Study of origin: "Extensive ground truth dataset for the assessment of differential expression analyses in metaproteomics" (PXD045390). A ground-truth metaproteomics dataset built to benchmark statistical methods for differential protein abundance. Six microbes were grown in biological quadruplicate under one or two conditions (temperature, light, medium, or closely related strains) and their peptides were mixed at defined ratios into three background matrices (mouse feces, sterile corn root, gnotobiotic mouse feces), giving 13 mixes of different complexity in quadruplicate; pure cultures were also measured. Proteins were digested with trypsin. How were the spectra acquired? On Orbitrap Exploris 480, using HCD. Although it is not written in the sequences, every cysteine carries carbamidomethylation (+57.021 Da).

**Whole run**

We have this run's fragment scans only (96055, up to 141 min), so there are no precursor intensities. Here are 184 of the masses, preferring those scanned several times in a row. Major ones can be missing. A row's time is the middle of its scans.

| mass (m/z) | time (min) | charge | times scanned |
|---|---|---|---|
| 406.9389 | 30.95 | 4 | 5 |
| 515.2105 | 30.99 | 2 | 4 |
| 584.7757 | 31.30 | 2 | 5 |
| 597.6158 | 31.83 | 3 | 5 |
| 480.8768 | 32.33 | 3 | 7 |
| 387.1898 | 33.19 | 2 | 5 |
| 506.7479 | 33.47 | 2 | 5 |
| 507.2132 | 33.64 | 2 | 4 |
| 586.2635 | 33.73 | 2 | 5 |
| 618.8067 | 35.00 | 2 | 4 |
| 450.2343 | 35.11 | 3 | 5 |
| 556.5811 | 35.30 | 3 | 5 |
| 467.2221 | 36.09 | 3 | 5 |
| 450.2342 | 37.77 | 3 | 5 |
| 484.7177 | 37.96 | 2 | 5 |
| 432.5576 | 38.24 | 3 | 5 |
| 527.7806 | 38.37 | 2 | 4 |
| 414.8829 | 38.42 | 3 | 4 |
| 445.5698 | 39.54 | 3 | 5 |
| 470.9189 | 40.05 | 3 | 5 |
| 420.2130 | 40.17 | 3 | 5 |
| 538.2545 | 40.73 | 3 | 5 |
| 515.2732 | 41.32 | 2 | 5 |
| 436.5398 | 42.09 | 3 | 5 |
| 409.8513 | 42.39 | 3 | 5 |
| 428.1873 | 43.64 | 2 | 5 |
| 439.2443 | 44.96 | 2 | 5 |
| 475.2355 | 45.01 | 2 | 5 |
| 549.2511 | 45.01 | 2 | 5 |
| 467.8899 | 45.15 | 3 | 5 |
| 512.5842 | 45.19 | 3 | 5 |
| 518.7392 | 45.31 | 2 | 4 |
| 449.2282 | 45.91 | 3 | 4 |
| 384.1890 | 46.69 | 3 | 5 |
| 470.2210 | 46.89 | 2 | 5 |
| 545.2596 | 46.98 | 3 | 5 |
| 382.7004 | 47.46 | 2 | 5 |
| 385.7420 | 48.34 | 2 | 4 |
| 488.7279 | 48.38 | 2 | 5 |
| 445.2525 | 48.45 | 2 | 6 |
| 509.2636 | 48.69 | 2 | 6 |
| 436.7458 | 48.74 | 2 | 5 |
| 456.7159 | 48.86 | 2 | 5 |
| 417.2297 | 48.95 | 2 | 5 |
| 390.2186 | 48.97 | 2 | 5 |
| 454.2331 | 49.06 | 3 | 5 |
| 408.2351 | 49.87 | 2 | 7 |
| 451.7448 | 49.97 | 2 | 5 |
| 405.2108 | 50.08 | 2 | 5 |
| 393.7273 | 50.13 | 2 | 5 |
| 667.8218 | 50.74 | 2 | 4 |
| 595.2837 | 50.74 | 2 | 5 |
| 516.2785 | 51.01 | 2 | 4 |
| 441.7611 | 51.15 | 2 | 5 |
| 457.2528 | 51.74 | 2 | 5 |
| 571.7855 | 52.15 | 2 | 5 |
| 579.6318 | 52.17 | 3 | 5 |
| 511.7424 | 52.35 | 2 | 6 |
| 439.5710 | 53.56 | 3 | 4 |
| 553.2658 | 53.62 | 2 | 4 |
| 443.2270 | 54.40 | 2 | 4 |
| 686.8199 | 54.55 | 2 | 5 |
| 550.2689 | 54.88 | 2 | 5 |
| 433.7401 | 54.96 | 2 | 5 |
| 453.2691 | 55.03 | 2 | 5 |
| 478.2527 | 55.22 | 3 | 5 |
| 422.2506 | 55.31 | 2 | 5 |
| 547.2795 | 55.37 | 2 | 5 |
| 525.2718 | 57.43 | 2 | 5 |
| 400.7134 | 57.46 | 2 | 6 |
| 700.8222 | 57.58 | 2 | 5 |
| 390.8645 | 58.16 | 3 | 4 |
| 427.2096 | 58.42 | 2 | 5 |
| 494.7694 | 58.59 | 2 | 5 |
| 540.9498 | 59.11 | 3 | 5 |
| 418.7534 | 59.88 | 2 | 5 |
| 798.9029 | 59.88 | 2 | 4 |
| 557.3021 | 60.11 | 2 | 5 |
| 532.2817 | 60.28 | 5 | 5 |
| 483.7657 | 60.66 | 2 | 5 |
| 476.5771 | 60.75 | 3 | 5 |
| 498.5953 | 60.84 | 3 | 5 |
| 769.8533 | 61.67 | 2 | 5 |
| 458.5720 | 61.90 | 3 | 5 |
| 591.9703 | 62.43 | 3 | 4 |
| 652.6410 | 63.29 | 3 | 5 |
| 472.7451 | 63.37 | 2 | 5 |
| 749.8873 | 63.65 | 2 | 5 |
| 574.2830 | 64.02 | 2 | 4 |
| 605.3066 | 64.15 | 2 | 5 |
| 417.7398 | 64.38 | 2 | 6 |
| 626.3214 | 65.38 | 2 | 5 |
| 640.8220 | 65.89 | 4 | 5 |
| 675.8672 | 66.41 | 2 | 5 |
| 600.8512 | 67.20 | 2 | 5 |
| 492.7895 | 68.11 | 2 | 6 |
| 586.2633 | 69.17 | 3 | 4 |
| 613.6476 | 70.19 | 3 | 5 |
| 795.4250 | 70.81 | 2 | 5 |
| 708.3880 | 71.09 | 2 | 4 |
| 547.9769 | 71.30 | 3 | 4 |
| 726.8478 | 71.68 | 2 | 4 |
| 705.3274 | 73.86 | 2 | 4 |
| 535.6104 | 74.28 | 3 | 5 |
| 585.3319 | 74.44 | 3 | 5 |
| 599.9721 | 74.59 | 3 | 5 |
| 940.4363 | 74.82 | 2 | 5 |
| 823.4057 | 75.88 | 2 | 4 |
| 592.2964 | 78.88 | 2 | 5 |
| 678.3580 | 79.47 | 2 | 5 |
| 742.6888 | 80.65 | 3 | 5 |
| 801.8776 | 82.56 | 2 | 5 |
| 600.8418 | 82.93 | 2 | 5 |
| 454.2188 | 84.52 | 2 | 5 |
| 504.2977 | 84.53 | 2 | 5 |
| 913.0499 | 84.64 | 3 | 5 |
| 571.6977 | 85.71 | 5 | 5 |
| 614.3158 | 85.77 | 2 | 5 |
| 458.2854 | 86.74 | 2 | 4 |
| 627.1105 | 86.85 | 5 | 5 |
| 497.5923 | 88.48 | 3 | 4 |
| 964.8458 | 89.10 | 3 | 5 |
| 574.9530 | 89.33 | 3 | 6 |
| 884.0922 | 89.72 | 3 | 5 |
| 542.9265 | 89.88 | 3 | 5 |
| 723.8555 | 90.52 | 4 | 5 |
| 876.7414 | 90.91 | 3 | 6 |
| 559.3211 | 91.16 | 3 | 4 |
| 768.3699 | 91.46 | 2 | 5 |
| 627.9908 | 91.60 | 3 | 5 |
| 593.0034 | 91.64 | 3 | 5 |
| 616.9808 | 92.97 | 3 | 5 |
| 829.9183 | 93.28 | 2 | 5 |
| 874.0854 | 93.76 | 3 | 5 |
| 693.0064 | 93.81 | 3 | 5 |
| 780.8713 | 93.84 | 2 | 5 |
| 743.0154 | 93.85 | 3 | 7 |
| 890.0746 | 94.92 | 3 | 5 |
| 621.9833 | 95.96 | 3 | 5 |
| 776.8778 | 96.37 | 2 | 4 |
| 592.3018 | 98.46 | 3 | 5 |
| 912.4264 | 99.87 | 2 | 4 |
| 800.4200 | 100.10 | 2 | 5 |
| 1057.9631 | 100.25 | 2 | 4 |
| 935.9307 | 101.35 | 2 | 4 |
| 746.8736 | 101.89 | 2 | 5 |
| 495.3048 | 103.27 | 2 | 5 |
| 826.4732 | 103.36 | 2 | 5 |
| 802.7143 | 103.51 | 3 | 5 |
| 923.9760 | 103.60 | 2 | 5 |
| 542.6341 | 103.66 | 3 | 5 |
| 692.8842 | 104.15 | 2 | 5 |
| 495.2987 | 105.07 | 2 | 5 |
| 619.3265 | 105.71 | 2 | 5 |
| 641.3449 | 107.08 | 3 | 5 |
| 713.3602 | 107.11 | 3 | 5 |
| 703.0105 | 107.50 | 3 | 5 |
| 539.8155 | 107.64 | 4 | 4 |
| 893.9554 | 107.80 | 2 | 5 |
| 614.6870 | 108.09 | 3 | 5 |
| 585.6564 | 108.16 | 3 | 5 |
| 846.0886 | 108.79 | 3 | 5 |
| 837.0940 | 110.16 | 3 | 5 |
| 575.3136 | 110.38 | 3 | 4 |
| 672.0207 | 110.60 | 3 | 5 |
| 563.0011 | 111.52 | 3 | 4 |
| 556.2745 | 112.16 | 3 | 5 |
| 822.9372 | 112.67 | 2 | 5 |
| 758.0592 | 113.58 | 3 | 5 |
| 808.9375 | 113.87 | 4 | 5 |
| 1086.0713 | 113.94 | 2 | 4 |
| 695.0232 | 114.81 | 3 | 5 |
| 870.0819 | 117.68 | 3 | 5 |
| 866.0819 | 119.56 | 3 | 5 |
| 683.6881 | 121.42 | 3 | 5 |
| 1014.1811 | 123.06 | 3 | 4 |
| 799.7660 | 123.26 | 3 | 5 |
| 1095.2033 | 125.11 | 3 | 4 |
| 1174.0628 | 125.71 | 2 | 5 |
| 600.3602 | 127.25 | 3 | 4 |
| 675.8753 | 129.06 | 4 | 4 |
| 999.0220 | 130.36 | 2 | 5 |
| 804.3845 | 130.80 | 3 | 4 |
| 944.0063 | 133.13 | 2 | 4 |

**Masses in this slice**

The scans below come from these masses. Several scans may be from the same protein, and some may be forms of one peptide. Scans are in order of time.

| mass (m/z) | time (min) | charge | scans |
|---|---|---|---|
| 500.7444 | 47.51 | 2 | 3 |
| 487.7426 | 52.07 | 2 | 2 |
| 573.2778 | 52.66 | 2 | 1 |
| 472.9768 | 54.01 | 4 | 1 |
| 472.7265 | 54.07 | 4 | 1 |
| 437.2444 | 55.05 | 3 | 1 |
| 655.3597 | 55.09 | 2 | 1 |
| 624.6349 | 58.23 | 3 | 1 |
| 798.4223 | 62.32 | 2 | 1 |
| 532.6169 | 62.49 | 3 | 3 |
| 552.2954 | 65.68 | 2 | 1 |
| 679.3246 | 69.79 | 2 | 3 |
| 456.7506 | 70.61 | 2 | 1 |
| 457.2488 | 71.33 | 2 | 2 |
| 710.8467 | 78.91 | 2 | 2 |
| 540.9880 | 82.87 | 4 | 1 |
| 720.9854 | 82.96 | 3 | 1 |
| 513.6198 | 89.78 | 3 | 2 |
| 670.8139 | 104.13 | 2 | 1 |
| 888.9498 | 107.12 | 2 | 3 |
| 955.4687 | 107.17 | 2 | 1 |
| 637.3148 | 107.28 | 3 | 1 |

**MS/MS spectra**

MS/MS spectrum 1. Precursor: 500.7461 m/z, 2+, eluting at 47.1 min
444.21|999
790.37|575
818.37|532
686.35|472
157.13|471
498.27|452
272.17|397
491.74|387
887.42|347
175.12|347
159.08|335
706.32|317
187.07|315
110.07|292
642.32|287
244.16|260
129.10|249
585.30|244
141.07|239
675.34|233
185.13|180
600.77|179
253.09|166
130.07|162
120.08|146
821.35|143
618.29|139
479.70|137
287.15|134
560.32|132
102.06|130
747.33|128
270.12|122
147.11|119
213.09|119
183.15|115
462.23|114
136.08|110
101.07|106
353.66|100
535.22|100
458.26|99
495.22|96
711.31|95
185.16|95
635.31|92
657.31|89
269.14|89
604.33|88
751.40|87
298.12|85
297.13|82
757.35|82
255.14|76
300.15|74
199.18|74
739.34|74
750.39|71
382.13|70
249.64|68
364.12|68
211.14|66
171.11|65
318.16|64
Interpreted peaks:
* 175.12 = y1
* 272.17 = y2
* 498.27 = y4
* 249.64 = y4(2+)
* 585.30 = y5
* 686.35 = y6
* 255.14 = y2-NH3
* 297.13 = b2-H2O
* 298.12 = b2-NH3
* 711.31 = b6-H2O
* 101.07 = a1
* 287.15 = a2
* 491.74 = p-H2O(2+)
* 102.06 = imm. E
Best hit: QWTSPEPR (99%)
Protein: Sarcosine oxidase subunit beta (soxB1, Q1MBR8, Rhizobium johnstonii)
Another precursor seems to contribute: GEILEHDPM(ox)ASER (3+), giving b2 187.07, b3 300.15, y4 462.23, y6 706.32, y7 821.35

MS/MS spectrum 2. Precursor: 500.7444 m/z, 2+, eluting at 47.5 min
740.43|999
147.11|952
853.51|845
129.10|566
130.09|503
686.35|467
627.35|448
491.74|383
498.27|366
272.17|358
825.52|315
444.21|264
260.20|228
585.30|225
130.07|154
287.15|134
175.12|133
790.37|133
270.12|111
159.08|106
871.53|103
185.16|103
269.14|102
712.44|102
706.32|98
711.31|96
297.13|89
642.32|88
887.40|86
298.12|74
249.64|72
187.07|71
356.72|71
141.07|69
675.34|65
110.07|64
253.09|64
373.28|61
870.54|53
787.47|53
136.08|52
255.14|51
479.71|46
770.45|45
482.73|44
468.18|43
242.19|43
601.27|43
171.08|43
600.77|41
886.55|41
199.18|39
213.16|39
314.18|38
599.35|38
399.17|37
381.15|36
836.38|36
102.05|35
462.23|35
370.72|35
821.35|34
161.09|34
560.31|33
The same precursor as scan 1 and at about the same time. Shared peaks include that scan's y1, y2, y4, y4(2+), y5 and y6.
Interpreted peaks:
* 175.12 = y1
* 272.17 = y2
* 498.27 = y4
* 249.64 = y4(2+)
* 585.30 = y5
* 686.35 = y6
* 255.14 = y2-NH3
* 297.13 = b2-H2O
* 298.12 = b2-NH3
* 399.17 = b3-NH3
* 711.31 = b6-H2O
* 287.15 = a2
* 491.74 = p-H2O(2+)
* 102.05 = imm. E
Best hit: QWTSPEPR (99%)
Protein: Sarcosine oxidase subunit beta (soxB1, Q1MBR8, Rhizobium johnstonii)

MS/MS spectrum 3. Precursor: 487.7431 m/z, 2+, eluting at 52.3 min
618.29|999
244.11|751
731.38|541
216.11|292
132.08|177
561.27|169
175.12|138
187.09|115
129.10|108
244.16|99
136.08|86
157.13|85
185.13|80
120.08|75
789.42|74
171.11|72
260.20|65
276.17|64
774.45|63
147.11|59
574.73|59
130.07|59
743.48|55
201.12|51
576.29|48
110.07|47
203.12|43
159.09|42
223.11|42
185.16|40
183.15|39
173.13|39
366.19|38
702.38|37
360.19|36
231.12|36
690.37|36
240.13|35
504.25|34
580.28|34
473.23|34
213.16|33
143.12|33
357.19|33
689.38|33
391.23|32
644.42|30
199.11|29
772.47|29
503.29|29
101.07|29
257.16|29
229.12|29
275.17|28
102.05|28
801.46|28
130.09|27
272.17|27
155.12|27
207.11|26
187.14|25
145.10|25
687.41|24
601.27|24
Interpreted peaks:
* 175.12 = y1
* 504.25 = y5
* 561.27 = y6
* 618.29 = y7
* 731.38 = y8
* 366.19 = y8(2+)
* 244.11 = b2
* 357.19 = b3
* 601.27 = y7-NH3
* 216.11 = a2
* 143.12 = internal LG-CO
* 171.11 = internal LG
* 159.09 = imm. W
Best hit: GWLGGGNTGR (99%)
Protein: Sarcosine oxidase subunit beta (soxB1, Q1MBR8, Rhizobium johnstonii)

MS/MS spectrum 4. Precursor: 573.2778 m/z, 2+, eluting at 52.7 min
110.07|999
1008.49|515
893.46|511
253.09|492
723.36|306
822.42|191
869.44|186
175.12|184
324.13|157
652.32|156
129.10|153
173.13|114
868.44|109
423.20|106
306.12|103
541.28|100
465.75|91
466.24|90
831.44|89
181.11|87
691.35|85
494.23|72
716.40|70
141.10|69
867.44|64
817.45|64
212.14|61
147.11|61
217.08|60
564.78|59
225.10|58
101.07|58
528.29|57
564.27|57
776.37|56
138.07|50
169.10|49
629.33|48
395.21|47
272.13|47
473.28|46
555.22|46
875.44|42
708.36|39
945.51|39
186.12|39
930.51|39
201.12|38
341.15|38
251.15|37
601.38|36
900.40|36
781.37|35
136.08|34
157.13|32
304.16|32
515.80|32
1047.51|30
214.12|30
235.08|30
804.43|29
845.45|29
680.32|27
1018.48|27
Interpreted peaks:
* 175.12 = y1
* 466.24 = y4
* 652.32 = y5
* 723.36 = y6
* 822.42 = y7
* 893.46 = y8
* 1008.49 = y9
* 253.09 = b2
* 324.13 = b3
* 423.20 = b4
* 494.23 = b5
* 680.32 = b6
* 900.40 = b8
* 235.08 = b2-H2O
* 306.12 = b3-H2O
* 225.10 = a2
* 395.21 = a4
* 110.07 = imm. H
* 136.08 = imm. Y
Best hit: HDAVAWGYAR (99%)
Protein: Sarcosine oxidase subunit beta (soxB1, Q1MBR8, Rhizobium johnstonii)

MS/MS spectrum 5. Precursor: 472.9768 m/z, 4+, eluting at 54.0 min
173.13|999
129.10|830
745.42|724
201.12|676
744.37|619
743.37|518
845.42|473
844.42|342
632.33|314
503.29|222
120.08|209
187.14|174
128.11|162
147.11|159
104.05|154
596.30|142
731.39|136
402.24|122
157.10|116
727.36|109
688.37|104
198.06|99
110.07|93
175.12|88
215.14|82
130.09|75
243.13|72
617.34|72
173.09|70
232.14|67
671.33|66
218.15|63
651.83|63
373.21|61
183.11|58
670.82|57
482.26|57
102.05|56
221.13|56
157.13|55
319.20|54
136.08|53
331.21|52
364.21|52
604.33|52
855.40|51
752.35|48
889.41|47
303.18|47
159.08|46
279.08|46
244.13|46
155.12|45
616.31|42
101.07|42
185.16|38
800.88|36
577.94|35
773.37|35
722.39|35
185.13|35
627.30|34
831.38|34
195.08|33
Interpreted peaks:
* 147.11 = y1
* 752.35 = y6
* 889.41 = y7
* 627.30 = y10(2+)
* 670.82 = y11(2+)
* 727.36 = y12(2+)
* 800.88 = y13(2+)
* 577.94 = y14(3+)
* 157.10 = b2
* 130.09 = y1-NH3
* 129.10 = a2
* 101.07 = imm. Q
* 104.05 = imm. M
* 110.07 = imm. H
* 120.08 = imm. F
* 671.33 = y11(2+)+i
Best hit: GVMM(ox)LSHNIHDQQSFK at M+1 (65%) or GVM(ox)MLSHNIHDQQSFK at M+1 (30%)
Protein: Sarcosine oxidase subunit beta (soxB1, Q1MBR8, Rhizobium johnstonii)

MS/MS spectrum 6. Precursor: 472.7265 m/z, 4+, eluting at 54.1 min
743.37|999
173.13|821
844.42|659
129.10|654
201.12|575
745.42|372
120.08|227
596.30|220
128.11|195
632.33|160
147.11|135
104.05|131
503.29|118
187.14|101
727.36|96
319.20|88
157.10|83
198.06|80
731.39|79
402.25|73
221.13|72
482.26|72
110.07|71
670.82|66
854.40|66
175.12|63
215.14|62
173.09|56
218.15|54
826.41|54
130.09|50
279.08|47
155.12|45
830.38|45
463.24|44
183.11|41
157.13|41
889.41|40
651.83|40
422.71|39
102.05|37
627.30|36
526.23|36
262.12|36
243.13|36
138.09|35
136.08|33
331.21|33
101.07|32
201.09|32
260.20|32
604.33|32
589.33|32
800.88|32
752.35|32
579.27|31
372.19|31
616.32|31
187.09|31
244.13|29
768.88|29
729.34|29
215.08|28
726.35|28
Interpreted peaks:
* 147.11 = y1
* 752.35 = y6
* 889.41 = y7
* 627.30 = y10(2+)
* 670.82 = y11(2+)
* 727.36 = y12(2+)
* 800.88 = y13(2+)
* 157.10 = b2
* 130.09 = y1-NH3
* 768.88 = y13-CH4SO(2+)
* 129.10 = a2
* 101.07 = imm. Q
* 104.05 = imm. M
* 110.07 = imm. H
* 120.08 = imm. F
Best hit: GVMM(ox)LSHNIHDQQSFK (80%) or GVM(ox)MLSHNIHDQQSFK (15%)
Protein: Sarcosine oxidase subunit beta (soxB1, Q1MBR8, Rhizobium johnstonii)
Another precursor seems to contribute: VTFNYTAK (2+), giving b2 201.12, y2 218.15, y3 319.20, y4 482.26, y5 596.30, y6 743.37, y7 844.42

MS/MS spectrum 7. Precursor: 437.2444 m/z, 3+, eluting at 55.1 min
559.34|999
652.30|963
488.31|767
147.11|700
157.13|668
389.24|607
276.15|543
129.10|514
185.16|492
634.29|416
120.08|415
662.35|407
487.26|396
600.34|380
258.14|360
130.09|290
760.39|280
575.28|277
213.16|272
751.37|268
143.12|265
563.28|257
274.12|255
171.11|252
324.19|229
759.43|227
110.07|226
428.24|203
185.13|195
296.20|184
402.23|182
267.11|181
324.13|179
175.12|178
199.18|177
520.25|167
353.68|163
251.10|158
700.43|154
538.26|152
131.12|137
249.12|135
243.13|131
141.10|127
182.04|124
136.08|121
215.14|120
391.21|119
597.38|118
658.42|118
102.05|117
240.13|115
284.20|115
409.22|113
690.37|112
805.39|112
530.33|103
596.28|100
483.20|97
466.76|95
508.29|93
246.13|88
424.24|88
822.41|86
Interpreted peaks:
* 147.11 = y1
* 276.15 = y2
* 389.24 = y3
* 488.31 = y4
* 559.34 = y5
* 658.42 = y6
* 267.11 = b2
* 324.13 = b3
* 538.26 = b5
* 652.30 = b6
* 751.37 = b7
* 822.41 = b8
* 129.10 = y1-H2O
* 130.09 = y1-NH3
* 258.14 = y2-H2O
* 520.25 = b5-H2O
* 634.29 = b6-H2O
* 805.39 = b8-NH3
* 102.05 = a1
* 143.12 = internal GI-CO
* 171.11 = internal GI
* 185.16 = internal VI-CO
* 213.16 = internal VI
* 215.14 = internal IT
* 243.13 = internal IE
* 284.20 = internal AVI
* 409.22 = internal HGIT
* 110.07 = imm. H
Best hit: EHGITNVAVIEK (99%)
Protein: Sarcosine oxidase subunit beta (soxB1, Q1MBR8, Rhizobium johnstonii)

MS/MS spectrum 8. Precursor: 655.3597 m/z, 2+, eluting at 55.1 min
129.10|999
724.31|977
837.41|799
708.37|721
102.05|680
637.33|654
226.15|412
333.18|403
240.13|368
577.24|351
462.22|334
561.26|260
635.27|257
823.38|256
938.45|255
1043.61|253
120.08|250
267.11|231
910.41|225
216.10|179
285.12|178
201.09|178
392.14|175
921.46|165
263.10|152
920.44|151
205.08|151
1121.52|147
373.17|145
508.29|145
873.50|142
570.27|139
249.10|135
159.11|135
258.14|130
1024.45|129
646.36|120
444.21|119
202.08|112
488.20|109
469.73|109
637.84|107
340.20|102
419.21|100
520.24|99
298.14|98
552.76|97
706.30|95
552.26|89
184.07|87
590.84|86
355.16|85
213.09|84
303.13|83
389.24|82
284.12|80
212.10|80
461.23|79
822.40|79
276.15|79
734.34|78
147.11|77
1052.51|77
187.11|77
The same neutral mass as scan 7, in a different charge state and at about the same time. Recurring here: that scan's b2, y1, y2 and y3.
Interpreted peaks:
* 147.11 = y1
* 276.15 = y2
* 389.24 = y3
* 873.50 = y8
* 1043.61 = y10
* 590.84 = y11(2+)
* 267.11 = b2
* 129.10 = y1-H2O
* 258.14 = y2-H2O
* 249.10 = b2-H2O
* 419.21 = b4-H2O
* 102.05 = a1
* 646.36 = p-H2O(2+)
Best hit: EHGITNVAVIEK (99%)
Protein: Sarcosine oxidase subunit beta (soxB1, Q1MBR8, Rhizobium johnstonii)
Another precursor seems to contribute: GGPKPAEAETNSVFDEKDA (3+), giving y2 205.08, b3 212.10, y3 333.18, b4 340.20, y4 462.22, b6 508.29, y5 577.24, b7 637.33, b8 708.37, y6 724.31, y7 823.38, b9 837.41, y8 910.41, b10 938.45, y9 1024.45, b11 1052.51

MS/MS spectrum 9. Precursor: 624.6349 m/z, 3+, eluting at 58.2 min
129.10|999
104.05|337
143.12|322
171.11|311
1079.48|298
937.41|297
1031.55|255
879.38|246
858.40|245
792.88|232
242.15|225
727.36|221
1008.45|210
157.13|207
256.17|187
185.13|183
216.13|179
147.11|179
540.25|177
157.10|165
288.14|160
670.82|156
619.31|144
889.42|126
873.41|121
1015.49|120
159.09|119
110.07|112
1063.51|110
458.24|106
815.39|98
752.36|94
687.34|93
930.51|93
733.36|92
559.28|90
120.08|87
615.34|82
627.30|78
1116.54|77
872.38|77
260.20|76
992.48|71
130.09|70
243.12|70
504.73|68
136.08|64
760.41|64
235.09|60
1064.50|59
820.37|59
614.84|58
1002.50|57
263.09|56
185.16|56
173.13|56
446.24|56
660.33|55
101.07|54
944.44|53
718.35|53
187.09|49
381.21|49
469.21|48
Interpreted peaks:
* 147.11 = y1
* 381.21 = y3
* 752.36 = y6
* 889.42 = y7
* 1002.50 = y8
* 1116.54 = y9
* 627.30 = y10(2+)
* 670.82 = y11(2+)
* 727.36 = y12(2+)
* 792.88 = y13(2+)
* 858.40 = y14(2+)
* 157.10 = b2
* 288.14 = b3
* 130.09 = y1-NH3
* 619.31 = y5-H2O
* 872.38 = y7-NH3
* 129.10 = a2
* 235.09 = internal MM-CO
* 263.09 = internal MM
* 101.07 = imm. Q
* 104.05 = imm. M
* 110.07 = imm. H
* 120.08 = imm. F
Best hit: GVMMLSHNIHDQQSFK (99%)
Protein: Sarcosine oxidase subunit beta (soxB1, Q1MBR8, Rhizobium johnstonii)
Another precursor seems to contribute: AVAAGM(ox)NPM(ox)DLK (2+), giving b2 171.11, b3 242.15, y2 260.20, y6 733.36, y8 937.41, y9 1008.45, y10 1079.48

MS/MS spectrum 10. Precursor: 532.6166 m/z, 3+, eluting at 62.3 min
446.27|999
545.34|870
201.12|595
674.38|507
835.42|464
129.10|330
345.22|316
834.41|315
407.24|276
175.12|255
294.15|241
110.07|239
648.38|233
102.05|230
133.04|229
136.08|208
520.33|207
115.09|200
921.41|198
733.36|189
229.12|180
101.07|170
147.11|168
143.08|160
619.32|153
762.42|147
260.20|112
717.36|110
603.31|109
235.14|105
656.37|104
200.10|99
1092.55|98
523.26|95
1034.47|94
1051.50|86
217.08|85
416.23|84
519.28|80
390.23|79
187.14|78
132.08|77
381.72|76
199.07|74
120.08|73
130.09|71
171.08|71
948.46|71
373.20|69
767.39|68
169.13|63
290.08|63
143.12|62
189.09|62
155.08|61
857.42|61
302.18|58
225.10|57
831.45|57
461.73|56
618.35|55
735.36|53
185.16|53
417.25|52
Interpreted peaks:
* 175.12 = y1
* 345.22 = y3
* 446.27 = y4
* 545.34 = y5
* 674.38 = y6
* 834.41 = y7
* 948.46 = y8
* 294.15 = b3
* 407.24 = b4
* 648.38 = b6
* 762.42 = b7
* 381.72 = b7(2+)
* 461.73 = b8(2+)
* 1051.50 = b9
* 656.37 = y6-H2O
* 373.20 = b7-NH3(2+)
* 1034.47 = b9-NH3
* 129.10 = a2
* 201.12 = internal VT
* 229.12 = internal EV
* 290.08 = internal CE
* 101.07 = imm. Q
* 102.05 = imm. E
* 110.07 = imm. H
* 133.04 = imm. C(cam)
Best hit: GVHIIQNCEVTGIR (99%)
Protein: Sarcosine oxidase subunit beta (soxB1, Q1MBR8, Rhizobium johnstonii)

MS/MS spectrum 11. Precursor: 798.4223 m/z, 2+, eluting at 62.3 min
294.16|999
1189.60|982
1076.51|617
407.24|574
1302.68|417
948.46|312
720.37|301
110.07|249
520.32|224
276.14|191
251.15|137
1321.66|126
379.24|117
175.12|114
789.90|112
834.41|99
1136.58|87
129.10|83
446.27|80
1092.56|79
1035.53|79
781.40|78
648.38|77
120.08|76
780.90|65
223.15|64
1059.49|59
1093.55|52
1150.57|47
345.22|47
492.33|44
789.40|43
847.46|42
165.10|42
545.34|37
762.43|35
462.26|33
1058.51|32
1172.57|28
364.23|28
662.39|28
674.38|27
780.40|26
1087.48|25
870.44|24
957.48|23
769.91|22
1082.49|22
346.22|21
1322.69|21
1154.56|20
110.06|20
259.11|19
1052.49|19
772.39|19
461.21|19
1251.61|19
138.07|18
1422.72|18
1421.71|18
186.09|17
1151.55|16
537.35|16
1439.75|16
The same neutral mass as scan 10, at another charge and at about the same time. Shared peaks include scan 10's b7, y1, y3, y4, y5, y6, y7 and y8.
Interpreted peaks:
* 175.12 = y1
* 345.22 = y3
* 446.27 = y4
* 545.34 = y5
* 674.38 = y6
* 834.41 = y7
* 948.46 = y8
* 1076.51 = y9
* 1189.60 = y10
* 1302.68 = y11
* 1439.75 = y12
* 720.37 = y12(2+)
* 769.91 = y13(2+)
* 294.16 = b3
* 407.24 = b4
* 520.32 = b5
* 648.38 = b6
* 762.43 = b7
* 1150.57 = b10
* 1251.61 = b11
* 1421.71 = b13
* 1058.51 = y9-H2O
* 1059.49 = y9-NH3
* 1172.57 = y10-NH3
* 1422.72 = y12-NH3
* 276.14 = b3-H2O
* 129.10 = a2
* 379.24 = a4
* 492.33 = a5
* 789.90 = p-NH3(2+)
* 223.15 = internal HI-CO
* 251.15 = internal HI
* 364.23 = internal HII
* 110.07 = imm. H
Best hit: GVHIIQNCEVTGIR (99%)
Protein: Sarcosine oxidase subunit beta (soxB1, Q1MBR8, Rhizobium johnstonii)

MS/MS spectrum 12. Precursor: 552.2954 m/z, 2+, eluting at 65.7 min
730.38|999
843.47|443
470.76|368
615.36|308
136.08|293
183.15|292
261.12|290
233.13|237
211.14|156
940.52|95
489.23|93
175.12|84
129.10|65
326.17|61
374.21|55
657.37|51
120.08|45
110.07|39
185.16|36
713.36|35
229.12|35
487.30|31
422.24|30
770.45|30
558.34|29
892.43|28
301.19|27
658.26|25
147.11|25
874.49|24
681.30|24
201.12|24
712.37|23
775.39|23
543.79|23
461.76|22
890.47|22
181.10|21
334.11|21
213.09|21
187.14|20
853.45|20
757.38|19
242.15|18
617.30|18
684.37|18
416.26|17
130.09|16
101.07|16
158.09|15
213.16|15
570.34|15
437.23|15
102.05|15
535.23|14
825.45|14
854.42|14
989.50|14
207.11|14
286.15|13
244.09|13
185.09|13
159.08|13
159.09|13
Interpreted peaks:
* 175.12 = y1
* 416.26 = y3
* 487.30 = y4
* 558.34 = y5
* 615.36 = y6
* 730.38 = y7
* 843.47 = y8
* 422.24 = y8(2+)
* 940.52 = y9
* 470.76 = y9(2+)
* 261.12 = b2
* 374.21 = b3
* 489.23 = b4
* 158.09 = y1-NH3
* 286.15 = y2-NH3
* 713.36 = y7-NH3
* 233.13 = a2
* 543.79 = p-NH3(2+)
* 183.15 = internal PI-CO
* 201.12 = internal IN(deam)-CO
* 211.14 = internal PI
* 229.12 = internal IN(deam)
* 242.15 = internal LQ
* 244.09 = internal N(deam)GA
* 326.17 = internal PIN(deam)
* 101.07 = imm. Q
* 136.08 = imm. Y
Best hit: YPIN(deam)GAALQR (99%)
Protein: Sarcosine oxidase subunit beta (soxB1, Q1MBR8, Rhizobium johnstonii)

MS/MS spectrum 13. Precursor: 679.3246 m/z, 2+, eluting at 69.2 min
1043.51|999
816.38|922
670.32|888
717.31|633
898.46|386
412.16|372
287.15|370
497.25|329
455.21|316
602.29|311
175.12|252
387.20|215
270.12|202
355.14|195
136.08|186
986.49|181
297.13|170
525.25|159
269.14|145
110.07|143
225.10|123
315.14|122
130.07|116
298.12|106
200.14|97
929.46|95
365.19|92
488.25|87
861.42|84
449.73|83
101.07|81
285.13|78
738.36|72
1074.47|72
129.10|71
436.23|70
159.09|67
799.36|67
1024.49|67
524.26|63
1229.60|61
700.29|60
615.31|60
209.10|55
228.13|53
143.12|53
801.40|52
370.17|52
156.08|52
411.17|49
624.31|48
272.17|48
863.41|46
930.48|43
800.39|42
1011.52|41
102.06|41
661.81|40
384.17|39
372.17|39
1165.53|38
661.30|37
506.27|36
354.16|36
Interpreted peaks:
* 175.12 = y1
* 387.20 = y3
* 488.25 = y4
* 602.29 = y5
* 717.31 = y6
* 816.38 = y7
* 929.46 = y8
* 986.49 = y9
* 1043.51 = y10
* 1229.60 = y11
* 315.14 = b2
* 372.17 = b3
* 370.17 = y3-NH3
* 700.29 = y6-NH3
* 799.36 = y7-NH3
* 297.13 = b2-H2O
* 298.12 = b2-NH3
* 354.16 = b3-H2O
* 355.14 = b3-NH3
* 412.16 = b4-NH3
* 524.26 = b5-H2O
* 525.25 = b5-NH3
* 624.31 = b6-NH3
* 738.36 = b7-H2O
* 1165.53 = b11-H2O
* 101.07 = a1
* 287.15 = a2
* 670.32 = p-H2O(2+)
* 159.09 = imm. W
Best hit: QWGGIVDNTPDR (99%)
Protein: Sarcosine oxidase subunit beta (soxB1, Q1MBR8, Rhizobium johnstonii)
Another precursor seems to contribute: NLHAPAAGEYLPGHTSMIR (3+), giving b2 228.13, b3 365.19, b4 436.23, y7 801.40, b9 861.42, y8 898.46

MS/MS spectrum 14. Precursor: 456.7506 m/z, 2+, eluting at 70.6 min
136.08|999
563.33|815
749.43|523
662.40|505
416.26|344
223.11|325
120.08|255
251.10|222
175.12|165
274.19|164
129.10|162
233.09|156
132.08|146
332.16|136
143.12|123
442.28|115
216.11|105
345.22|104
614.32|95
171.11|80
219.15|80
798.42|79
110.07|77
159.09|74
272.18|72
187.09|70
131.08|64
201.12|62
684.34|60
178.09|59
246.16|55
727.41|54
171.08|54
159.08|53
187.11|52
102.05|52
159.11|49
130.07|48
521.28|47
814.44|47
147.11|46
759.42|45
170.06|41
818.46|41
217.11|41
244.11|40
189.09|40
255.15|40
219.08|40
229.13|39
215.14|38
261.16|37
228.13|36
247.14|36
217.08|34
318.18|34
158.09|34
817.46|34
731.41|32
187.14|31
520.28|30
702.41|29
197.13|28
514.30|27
Interpreted peaks:
* 175.12 = y1
* 246.16 = y2
* 345.22 = y3
* 416.26 = y4
* 563.33 = y5
* 662.40 = y6
* 749.43 = y7
* 251.10 = b2
* 158.09 = y1-NH3
* 229.13 = y2-NH3
* 731.41 = y7-H2O
* 233.09 = b2-H2O
* 332.16 = b3-H2O
* 223.11 = a2
* 143.12 = internal AV-CO
* 159.11 = internal SV-CO
* 171.11 = internal AV
* 187.11 = internal SV
* 219.15 = internal VF-CO
* 247.14 = internal VF
* 318.18 = internal VFA
* 120.08 = imm. F
* 136.08 = imm. Y
Best hit: YSVFAVAR (99%)
Protein: Sarcosine oxidase subunit beta (soxB1, Q1MBR8, Rhizobium johnstonii)

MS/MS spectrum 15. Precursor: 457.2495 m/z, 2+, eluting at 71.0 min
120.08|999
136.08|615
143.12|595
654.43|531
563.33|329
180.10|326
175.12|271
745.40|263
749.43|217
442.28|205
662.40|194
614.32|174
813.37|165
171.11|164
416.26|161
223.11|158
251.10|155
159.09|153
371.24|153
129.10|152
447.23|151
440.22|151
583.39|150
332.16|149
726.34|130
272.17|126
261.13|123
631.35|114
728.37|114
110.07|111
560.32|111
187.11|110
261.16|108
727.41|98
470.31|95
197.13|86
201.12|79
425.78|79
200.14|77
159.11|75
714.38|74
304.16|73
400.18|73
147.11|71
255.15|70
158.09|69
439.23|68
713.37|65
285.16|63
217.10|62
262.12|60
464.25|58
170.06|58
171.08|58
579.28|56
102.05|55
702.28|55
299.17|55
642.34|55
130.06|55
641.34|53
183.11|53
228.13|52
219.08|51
Interpreted peaks:
* 175.12 = y1
* 416.26 = y4
* 563.33 = y5
* 662.40 = y6
* 749.43 = y7
* 251.10 = b2
* 158.09 = y1-NH3
* 332.16 = b3-H2O
* 223.11 = a2
* 120.08 = imm. F
* 136.08 = imm. Y
Best hit: YSVFAVAR at M+1 (99%)
Protein: Sarcosine oxidase subunit beta (soxB1, Q1MBR8, Rhizobium johnstonii)

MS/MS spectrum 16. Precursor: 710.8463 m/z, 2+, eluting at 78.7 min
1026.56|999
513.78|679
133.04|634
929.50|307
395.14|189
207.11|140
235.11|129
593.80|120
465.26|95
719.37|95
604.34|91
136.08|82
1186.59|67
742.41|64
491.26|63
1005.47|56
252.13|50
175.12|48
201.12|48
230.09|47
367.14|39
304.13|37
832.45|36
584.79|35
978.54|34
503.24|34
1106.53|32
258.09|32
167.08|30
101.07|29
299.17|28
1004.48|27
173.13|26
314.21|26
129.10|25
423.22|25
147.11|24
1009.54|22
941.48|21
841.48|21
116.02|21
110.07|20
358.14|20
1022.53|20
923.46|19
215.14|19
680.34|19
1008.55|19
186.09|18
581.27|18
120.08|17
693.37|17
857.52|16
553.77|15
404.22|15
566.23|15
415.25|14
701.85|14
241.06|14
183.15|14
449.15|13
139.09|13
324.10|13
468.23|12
Interpreted peaks:
* 175.12 = y1
* 404.22 = y4
* 491.26 = y5
* 604.34 = y6
* 719.37 = y7
* 832.45 = y8
* 929.50 = y9
* 465.26 = y9(2+)
* 1026.56 = y10
* 513.78 = y10(2+)
* 1186.59 = y11
* 593.80 = y11(2+)
* 235.11 = b2
* 395.14 = b3
* 1008.55 = y10-H2O
* 584.79 = y11-H2O(2+)
* 207.11 = a2
* 367.14 = a3
* 173.13 = internal IS-CO
* 201.12 = internal IS
* 230.09 = internal CP-CO
* 258.09 = internal CP
* 324.10 = internal YC
* 423.22 = internal PPLD
* 468.23 = internal CPPL
* 133.04 = imm. C(cam)
* 136.08 = imm. Y
Best hit: AYCPPLDISASAR (99%)
Protein: Sarcosine oxidase subunit beta (soxB1, Q1MBR8, Rhizobium johnstonii)

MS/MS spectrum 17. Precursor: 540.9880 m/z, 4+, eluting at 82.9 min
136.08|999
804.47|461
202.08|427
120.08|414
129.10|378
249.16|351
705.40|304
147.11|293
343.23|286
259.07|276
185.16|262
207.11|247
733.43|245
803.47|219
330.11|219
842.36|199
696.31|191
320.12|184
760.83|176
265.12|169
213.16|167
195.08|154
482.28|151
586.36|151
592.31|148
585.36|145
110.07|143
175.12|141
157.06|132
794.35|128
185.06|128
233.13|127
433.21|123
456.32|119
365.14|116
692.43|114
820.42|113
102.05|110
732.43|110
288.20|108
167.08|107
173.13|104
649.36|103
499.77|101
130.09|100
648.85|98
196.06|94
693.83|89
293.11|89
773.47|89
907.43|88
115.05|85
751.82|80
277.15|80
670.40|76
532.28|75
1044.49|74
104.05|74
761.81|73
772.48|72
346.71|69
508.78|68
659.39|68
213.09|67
Interpreted peaks:
* 147.11 = y1
* 794.35 = y6
* 907.43 = y7
* 1044.49 = y8
* 696.31 = y11(2+)
* 760.83 = y12(2+)
* 842.36 = y13(2+)
* 202.08 = b2
* 129.10 = y1-H2O
* 130.09 = y1-NH3
* 751.82 = y12-H2O(2+)
* 185.06 = b2-NH3
* 102.05 = imm. E
* 104.05 = imm. M
* 110.07 = imm. H
* 136.08 = imm. Y
Best hit: SNYLYEESMHIYEHSMK (99%)
Protein: Sarcosine oxidase subunit beta (soxB1, Q1MBR8, Rhizobium johnstonii)
Another precursor seems to contribute: EM(ox)AFELPVK (2+), giving y3 343.23, y4 456.32, y5 585.36, y6 732.43, y7 803.47

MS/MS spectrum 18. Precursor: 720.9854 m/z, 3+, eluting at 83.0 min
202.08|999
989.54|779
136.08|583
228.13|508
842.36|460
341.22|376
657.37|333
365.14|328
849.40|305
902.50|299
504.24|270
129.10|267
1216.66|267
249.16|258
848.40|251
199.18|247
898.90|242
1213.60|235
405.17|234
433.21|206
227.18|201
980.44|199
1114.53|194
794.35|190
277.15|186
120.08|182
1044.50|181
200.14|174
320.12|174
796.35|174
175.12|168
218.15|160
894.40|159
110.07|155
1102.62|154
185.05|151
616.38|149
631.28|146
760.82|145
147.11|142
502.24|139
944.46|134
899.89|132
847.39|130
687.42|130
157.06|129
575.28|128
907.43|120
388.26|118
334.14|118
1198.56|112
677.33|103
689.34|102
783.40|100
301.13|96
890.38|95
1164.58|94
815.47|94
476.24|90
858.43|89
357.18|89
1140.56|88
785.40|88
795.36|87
The same neutral mass as scan 17, at another charge and at about the same time. Recurring here: scan 17's b2, y1, y6, y7, y8, y12(2+) and y13(2+).
Interpreted peaks:
* 147.11 = y1
* 502.24 = y4
* 631.28 = y5
* 794.35 = y6
* 907.43 = y7
* 1044.50 = y8
* 760.82 = y12(2+)
* 842.36 = y13(2+)
* 980.44 = y15(2+)
* 202.08 = b2
* 365.14 = b3
* 129.10 = y1-H2O
* 185.05 = b2-NH3
* 890.38 = b14-NH3(2+)
* 110.07 = imm. H
* 136.08 = imm. Y
Best hit: SNYLYEESMHIYEHSMK (99%)
Protein: Sarcosine oxidase subunit beta (soxB1, Q1MBR8, Rhizobium johnstonii)
Another precursor seems to contribute: IINISSQAGTVALR (2+), giving y1 175.12, b2 227.18, b3 341.22, y8 815.47, y9 902.50, y10 989.54, y11 1102.62, y12 1216.66

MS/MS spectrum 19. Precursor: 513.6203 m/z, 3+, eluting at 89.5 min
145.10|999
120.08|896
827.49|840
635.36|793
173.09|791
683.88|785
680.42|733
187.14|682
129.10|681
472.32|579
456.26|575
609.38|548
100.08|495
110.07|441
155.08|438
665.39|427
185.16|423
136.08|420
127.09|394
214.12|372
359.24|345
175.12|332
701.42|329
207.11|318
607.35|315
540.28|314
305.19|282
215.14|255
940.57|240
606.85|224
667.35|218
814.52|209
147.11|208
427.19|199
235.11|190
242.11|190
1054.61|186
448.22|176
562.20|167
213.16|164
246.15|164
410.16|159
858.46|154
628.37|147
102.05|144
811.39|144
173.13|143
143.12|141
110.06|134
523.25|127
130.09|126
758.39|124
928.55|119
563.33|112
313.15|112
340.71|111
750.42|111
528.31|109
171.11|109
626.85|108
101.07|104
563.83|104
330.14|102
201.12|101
Interpreted peaks:
* 175.12 = y1
* 246.15 = y2
* 359.24 = y3
* 472.32 = y4
* 609.38 = y5
* 305.19 = y5(2+)
* 680.42 = y6
* 340.71 = y6(2+)
* 827.49 = y7
* 940.57 = y8
* 1054.61 = y9
* 563.33 = y10(2+)
* 606.85 = y11(2+)
* 635.36 = y12(2+)
* 683.88 = y13(2+)
* 456.26 = y13(3+)
* 173.09 = b2
* 626.85 = y12-NH3(2+)
* 155.08 = b2-H2O
* 145.10 = a2
* 242.11 = internal PGS
* 313.15 = internal PGSA
* 330.14 = internal GSAN
* 427.19 = internal PGSAN
* 540.28 = internal PGSANL
* 110.07 = imm. H
* 120.08 = imm. F
* 607.35 = y11(2+)+i
Best hit: ATPGSANLFAHLIAR (99%)
Protein: Sarcosine oxidase subunit beta (soxB1, Q1MBR8, Rhizobium johnstonii)

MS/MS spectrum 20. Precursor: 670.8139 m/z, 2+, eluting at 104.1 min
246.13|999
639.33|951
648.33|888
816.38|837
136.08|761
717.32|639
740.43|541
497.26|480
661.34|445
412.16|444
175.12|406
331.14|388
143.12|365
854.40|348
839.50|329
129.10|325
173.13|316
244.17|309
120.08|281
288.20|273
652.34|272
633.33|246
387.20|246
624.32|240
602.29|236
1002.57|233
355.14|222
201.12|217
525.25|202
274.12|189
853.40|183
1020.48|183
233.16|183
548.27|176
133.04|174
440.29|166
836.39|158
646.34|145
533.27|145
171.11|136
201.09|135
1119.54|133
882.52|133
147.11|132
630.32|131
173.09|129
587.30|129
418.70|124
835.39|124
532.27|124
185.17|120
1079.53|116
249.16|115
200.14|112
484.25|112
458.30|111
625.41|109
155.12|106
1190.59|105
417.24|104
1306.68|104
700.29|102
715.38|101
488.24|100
Relative to scan 13, the neutral mass is about 17.02 Da lighter. The peaks in common include scan 13's y1, y3, y4, y5, y6 and y7. Moved by the same mass: scan 13's b3 to 355.14.
Interpreted peaks:
* 175.12 = y1
* 387.20 = y3
* 488.24 = y4
* 602.29 = y5
* 717.32 = y6
* 816.38 = y7
* 355.14 = b3
* 412.16 = b4
* 525.25 = b5
* 700.29 = y6-NH3
Best hit: (pyro)-QWGGIVDNTPDR (99%)
Protein: Sarcosine oxidase subunit beta (soxB1, Q1MBR8, Rhizobium johnstonii)

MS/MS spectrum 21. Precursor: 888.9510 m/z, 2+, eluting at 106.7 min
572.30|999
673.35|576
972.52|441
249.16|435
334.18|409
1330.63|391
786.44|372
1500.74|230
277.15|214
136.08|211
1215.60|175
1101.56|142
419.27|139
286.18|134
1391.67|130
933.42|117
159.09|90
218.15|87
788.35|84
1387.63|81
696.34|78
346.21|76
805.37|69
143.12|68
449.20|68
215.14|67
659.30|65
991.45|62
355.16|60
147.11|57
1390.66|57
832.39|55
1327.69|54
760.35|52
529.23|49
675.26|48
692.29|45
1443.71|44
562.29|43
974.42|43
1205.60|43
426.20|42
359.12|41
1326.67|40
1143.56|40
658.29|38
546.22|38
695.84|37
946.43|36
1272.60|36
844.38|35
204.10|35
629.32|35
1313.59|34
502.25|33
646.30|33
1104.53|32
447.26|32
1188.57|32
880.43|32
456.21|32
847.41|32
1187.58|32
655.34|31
Interpreted peaks:
* 147.11 = y1
* 218.15 = y2
* 346.21 = y3
* 572.30 = y5
* 673.35 = y6
* 786.44 = y7
* 972.52 = y8
* 1101.56 = y9
* 1215.60 = y10
* 1330.63 = y11
* 1443.71 = y12
* 1500.74 = y13
* 277.15 = b2
* 334.18 = b3
* 447.26 = b4
* 562.29 = b5
* 805.37 = b7
* 991.45 = b8
* 1104.53 = b9
* 655.34 = y6-H2O
* 1313.59 = y11-NH3
* 659.30 = b6-NH3
* 788.35 = b7-NH3
* 974.42 = b8-NH3
* 1187.58 = b10-H2O
* 249.16 = a2
* 419.27 = a4
* 880.43 = p-NH3(2+)
* 215.14 = internal LT
* 355.16 = internal PEQ
* 359.12 = internal DNE
* 426.20 = internal PEQA
* 449.20 = internal YGID
* 456.21 = internal TPEQ
* 136.08 = imm. Y
* 159.09 = imm. W
Best hit: LYGIDNEWLTPEQAK (90%)
Protein: Sarcosine oxidase subunit beta (soxB1, Q1MBR8, Rhizobium johnstonii)

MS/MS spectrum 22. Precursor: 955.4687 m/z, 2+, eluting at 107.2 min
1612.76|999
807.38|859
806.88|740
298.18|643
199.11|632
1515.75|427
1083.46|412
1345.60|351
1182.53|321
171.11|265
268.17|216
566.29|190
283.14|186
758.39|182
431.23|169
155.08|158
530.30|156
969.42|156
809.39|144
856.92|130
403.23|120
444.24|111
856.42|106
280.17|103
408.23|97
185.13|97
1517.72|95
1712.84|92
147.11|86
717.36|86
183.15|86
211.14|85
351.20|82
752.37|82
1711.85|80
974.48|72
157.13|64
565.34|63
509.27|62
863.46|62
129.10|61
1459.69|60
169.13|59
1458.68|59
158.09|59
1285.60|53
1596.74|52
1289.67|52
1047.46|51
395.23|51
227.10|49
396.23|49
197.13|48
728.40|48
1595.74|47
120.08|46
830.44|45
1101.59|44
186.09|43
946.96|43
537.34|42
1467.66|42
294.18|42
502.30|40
Interpreted peaks:
* 147.11 = y1
* 294.18 = y2
* 351.20 = y3
* 408.23 = y4
* 509.27 = y5
* 566.29 = y6
* 752.37 = y7
* 809.39 = y8
* 969.42 = y9
* 1083.46 = y10
* 1182.53 = y11
* 1345.60 = y12
* 1458.68 = y13
* 1612.76 = y15
* 806.88 = y15(2+)
* 1711.85 = y16
* 856.42 = y16(2+)
* 199.11 = b2
* 298.18 = b3
* 395.23 = b4
* 565.34 = b6
* 728.40 = b7
* 129.10 = y1-H2O
* 1595.74 = y15-NH3
* 280.17 = b3-H2O
* 171.11 = a2
* 537.34 = a6
* 946.96 = p-NH3(2+)
* 155.08 = internal PG
* 169.13 = internal PV-CO
* 197.13 = internal PV
* 268.17 = internal PGL
* 431.23 = internal PGLY
* 530.30 = internal PGLYV
* 120.08 = imm. F
* 807.38 = y15(2+)+i
* 856.92 = y16(2+)+i
* 1459.69 = y13+i
* 1596.74 = y15-NH3+i
Best hit: TPVPGLYVNCGWGTGGFK (99%)
Protein: Sarcosine oxidase subunit beta (soxB1, Q1MBR8, Rhizobium johnstonii)
Another precursor seems to contribute: NAPLPETSSAIISWPEAK (2+), giving b2 186.09, b3 283.14, b4 396.23, y4 444.24, y6 717.36, y7 830.44, y10 1101.59, y12 1289.67

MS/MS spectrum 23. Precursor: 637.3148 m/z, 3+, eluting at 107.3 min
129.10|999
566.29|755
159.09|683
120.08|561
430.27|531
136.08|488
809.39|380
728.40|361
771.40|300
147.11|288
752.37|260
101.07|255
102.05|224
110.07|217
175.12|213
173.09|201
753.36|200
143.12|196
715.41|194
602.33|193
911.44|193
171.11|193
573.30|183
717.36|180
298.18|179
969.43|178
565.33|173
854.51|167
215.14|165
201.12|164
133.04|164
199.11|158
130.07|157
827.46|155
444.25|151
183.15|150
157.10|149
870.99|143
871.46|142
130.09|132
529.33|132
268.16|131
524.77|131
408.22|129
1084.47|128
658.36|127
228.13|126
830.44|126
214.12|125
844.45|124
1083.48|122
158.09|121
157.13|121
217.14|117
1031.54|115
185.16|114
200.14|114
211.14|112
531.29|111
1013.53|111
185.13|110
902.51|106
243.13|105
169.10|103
Same neutral mass as scan 22, at another charge and at about the same time. The peaks in common include scan 22's b7, y1, y4, y6, y7, y8, y9 and y10.
Interpreted peaks:
* 147.11 = y1
* 408.22 = y4
* 566.29 = y6
* 752.37 = y7
* 809.39 = y8
* 969.43 = y9
* 1083.48 = y10
* 199.11 = b2
* 298.18 = b3
* 565.33 = b6
* 728.40 = b7
* 827.46 = b8
* 129.10 = y1-H2O
* 130.09 = y1-NH3
* 171.11 = a2
* 268.16 = internal PGL
* 120.08 = imm. F
* 133.04 = imm. C(cam)
* 136.08 = imm. Y
* 159.09 = imm. W
* 1084.47 = y10+i
Best hit: TPVPGLYVNCGWGTGGFK (99%)
Protein: Sarcosine oxidase subunit beta (soxB1, Q1MBR8, Rhizobium johnstonii)

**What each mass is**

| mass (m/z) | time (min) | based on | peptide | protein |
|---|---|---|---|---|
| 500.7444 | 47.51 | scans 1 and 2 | QWTSPEPR | soxB1 |
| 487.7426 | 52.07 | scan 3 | GWLGGGNTGR | soxB1 |
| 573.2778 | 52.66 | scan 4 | HDAVAWGYAR | soxB1 |
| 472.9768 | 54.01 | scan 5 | GVMM(ox)LSHNIHDQQSFK at M+1 (site uncertain) | soxB1 |
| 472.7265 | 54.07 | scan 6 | GVMM(ox)LSHNIHDQQSFK (site uncertain) | soxB1 |
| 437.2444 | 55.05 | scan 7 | EHGITNVAVIEK | soxB1 |
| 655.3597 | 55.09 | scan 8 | EHGITNVAVIEK | soxB1 |
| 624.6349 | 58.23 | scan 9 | GVMMLSHNIHDQQSFK | soxB1 |
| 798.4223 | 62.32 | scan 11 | GVHIIQNCEVTGIR | soxB1 |
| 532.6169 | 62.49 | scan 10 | GVHIIQNCEVTGIR | soxB1 |
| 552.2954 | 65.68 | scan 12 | YPIN(deam)GAALQR | soxB1 |
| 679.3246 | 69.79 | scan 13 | QWGGIVDNTPDR | soxB1 |
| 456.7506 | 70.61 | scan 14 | YSVFAVAR | soxB1 |
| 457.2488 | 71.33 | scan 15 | YSVFAVAR at M+1 | soxB1 |
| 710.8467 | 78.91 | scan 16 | AYCPPLDISASAR | soxB1 |
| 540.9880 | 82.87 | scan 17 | SNYLYEESMHIYEHSMK | soxB1 |
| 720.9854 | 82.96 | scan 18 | SNYLYEESMHIYEHSMK | soxB1 |
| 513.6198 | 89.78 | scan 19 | ATPGSANLFAHLIAR | soxB1 |
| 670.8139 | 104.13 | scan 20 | (pyro)-QWGGIVDNTPDR | soxB1 |
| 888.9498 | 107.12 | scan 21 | LYGIDNEWLTPEQAK | soxB1 |
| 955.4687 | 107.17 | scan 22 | TPVPGLYVNCGWGTGGFK | soxB1 |
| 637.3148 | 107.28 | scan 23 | TPVPGLYVNCGWGTGGFK | soxB1 |

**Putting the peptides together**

- Scans 1, 2, 3, 4, 5, 6, 7, 8, 9, 10, 11, 12, 13, 14, 15, 16, 17, 18, 19, 20, 21, 22 and 23: 14 peptides of Sarcosine oxidase subunit beta (soxB1, Q1MBR8, Rhizobium johnstonii). These scans cover residues 4-11, 23-30, 54-75, 82-98, 117-132, 140-177, 184-193, 199-212, 336-347 and 354-386 of its 417 residues.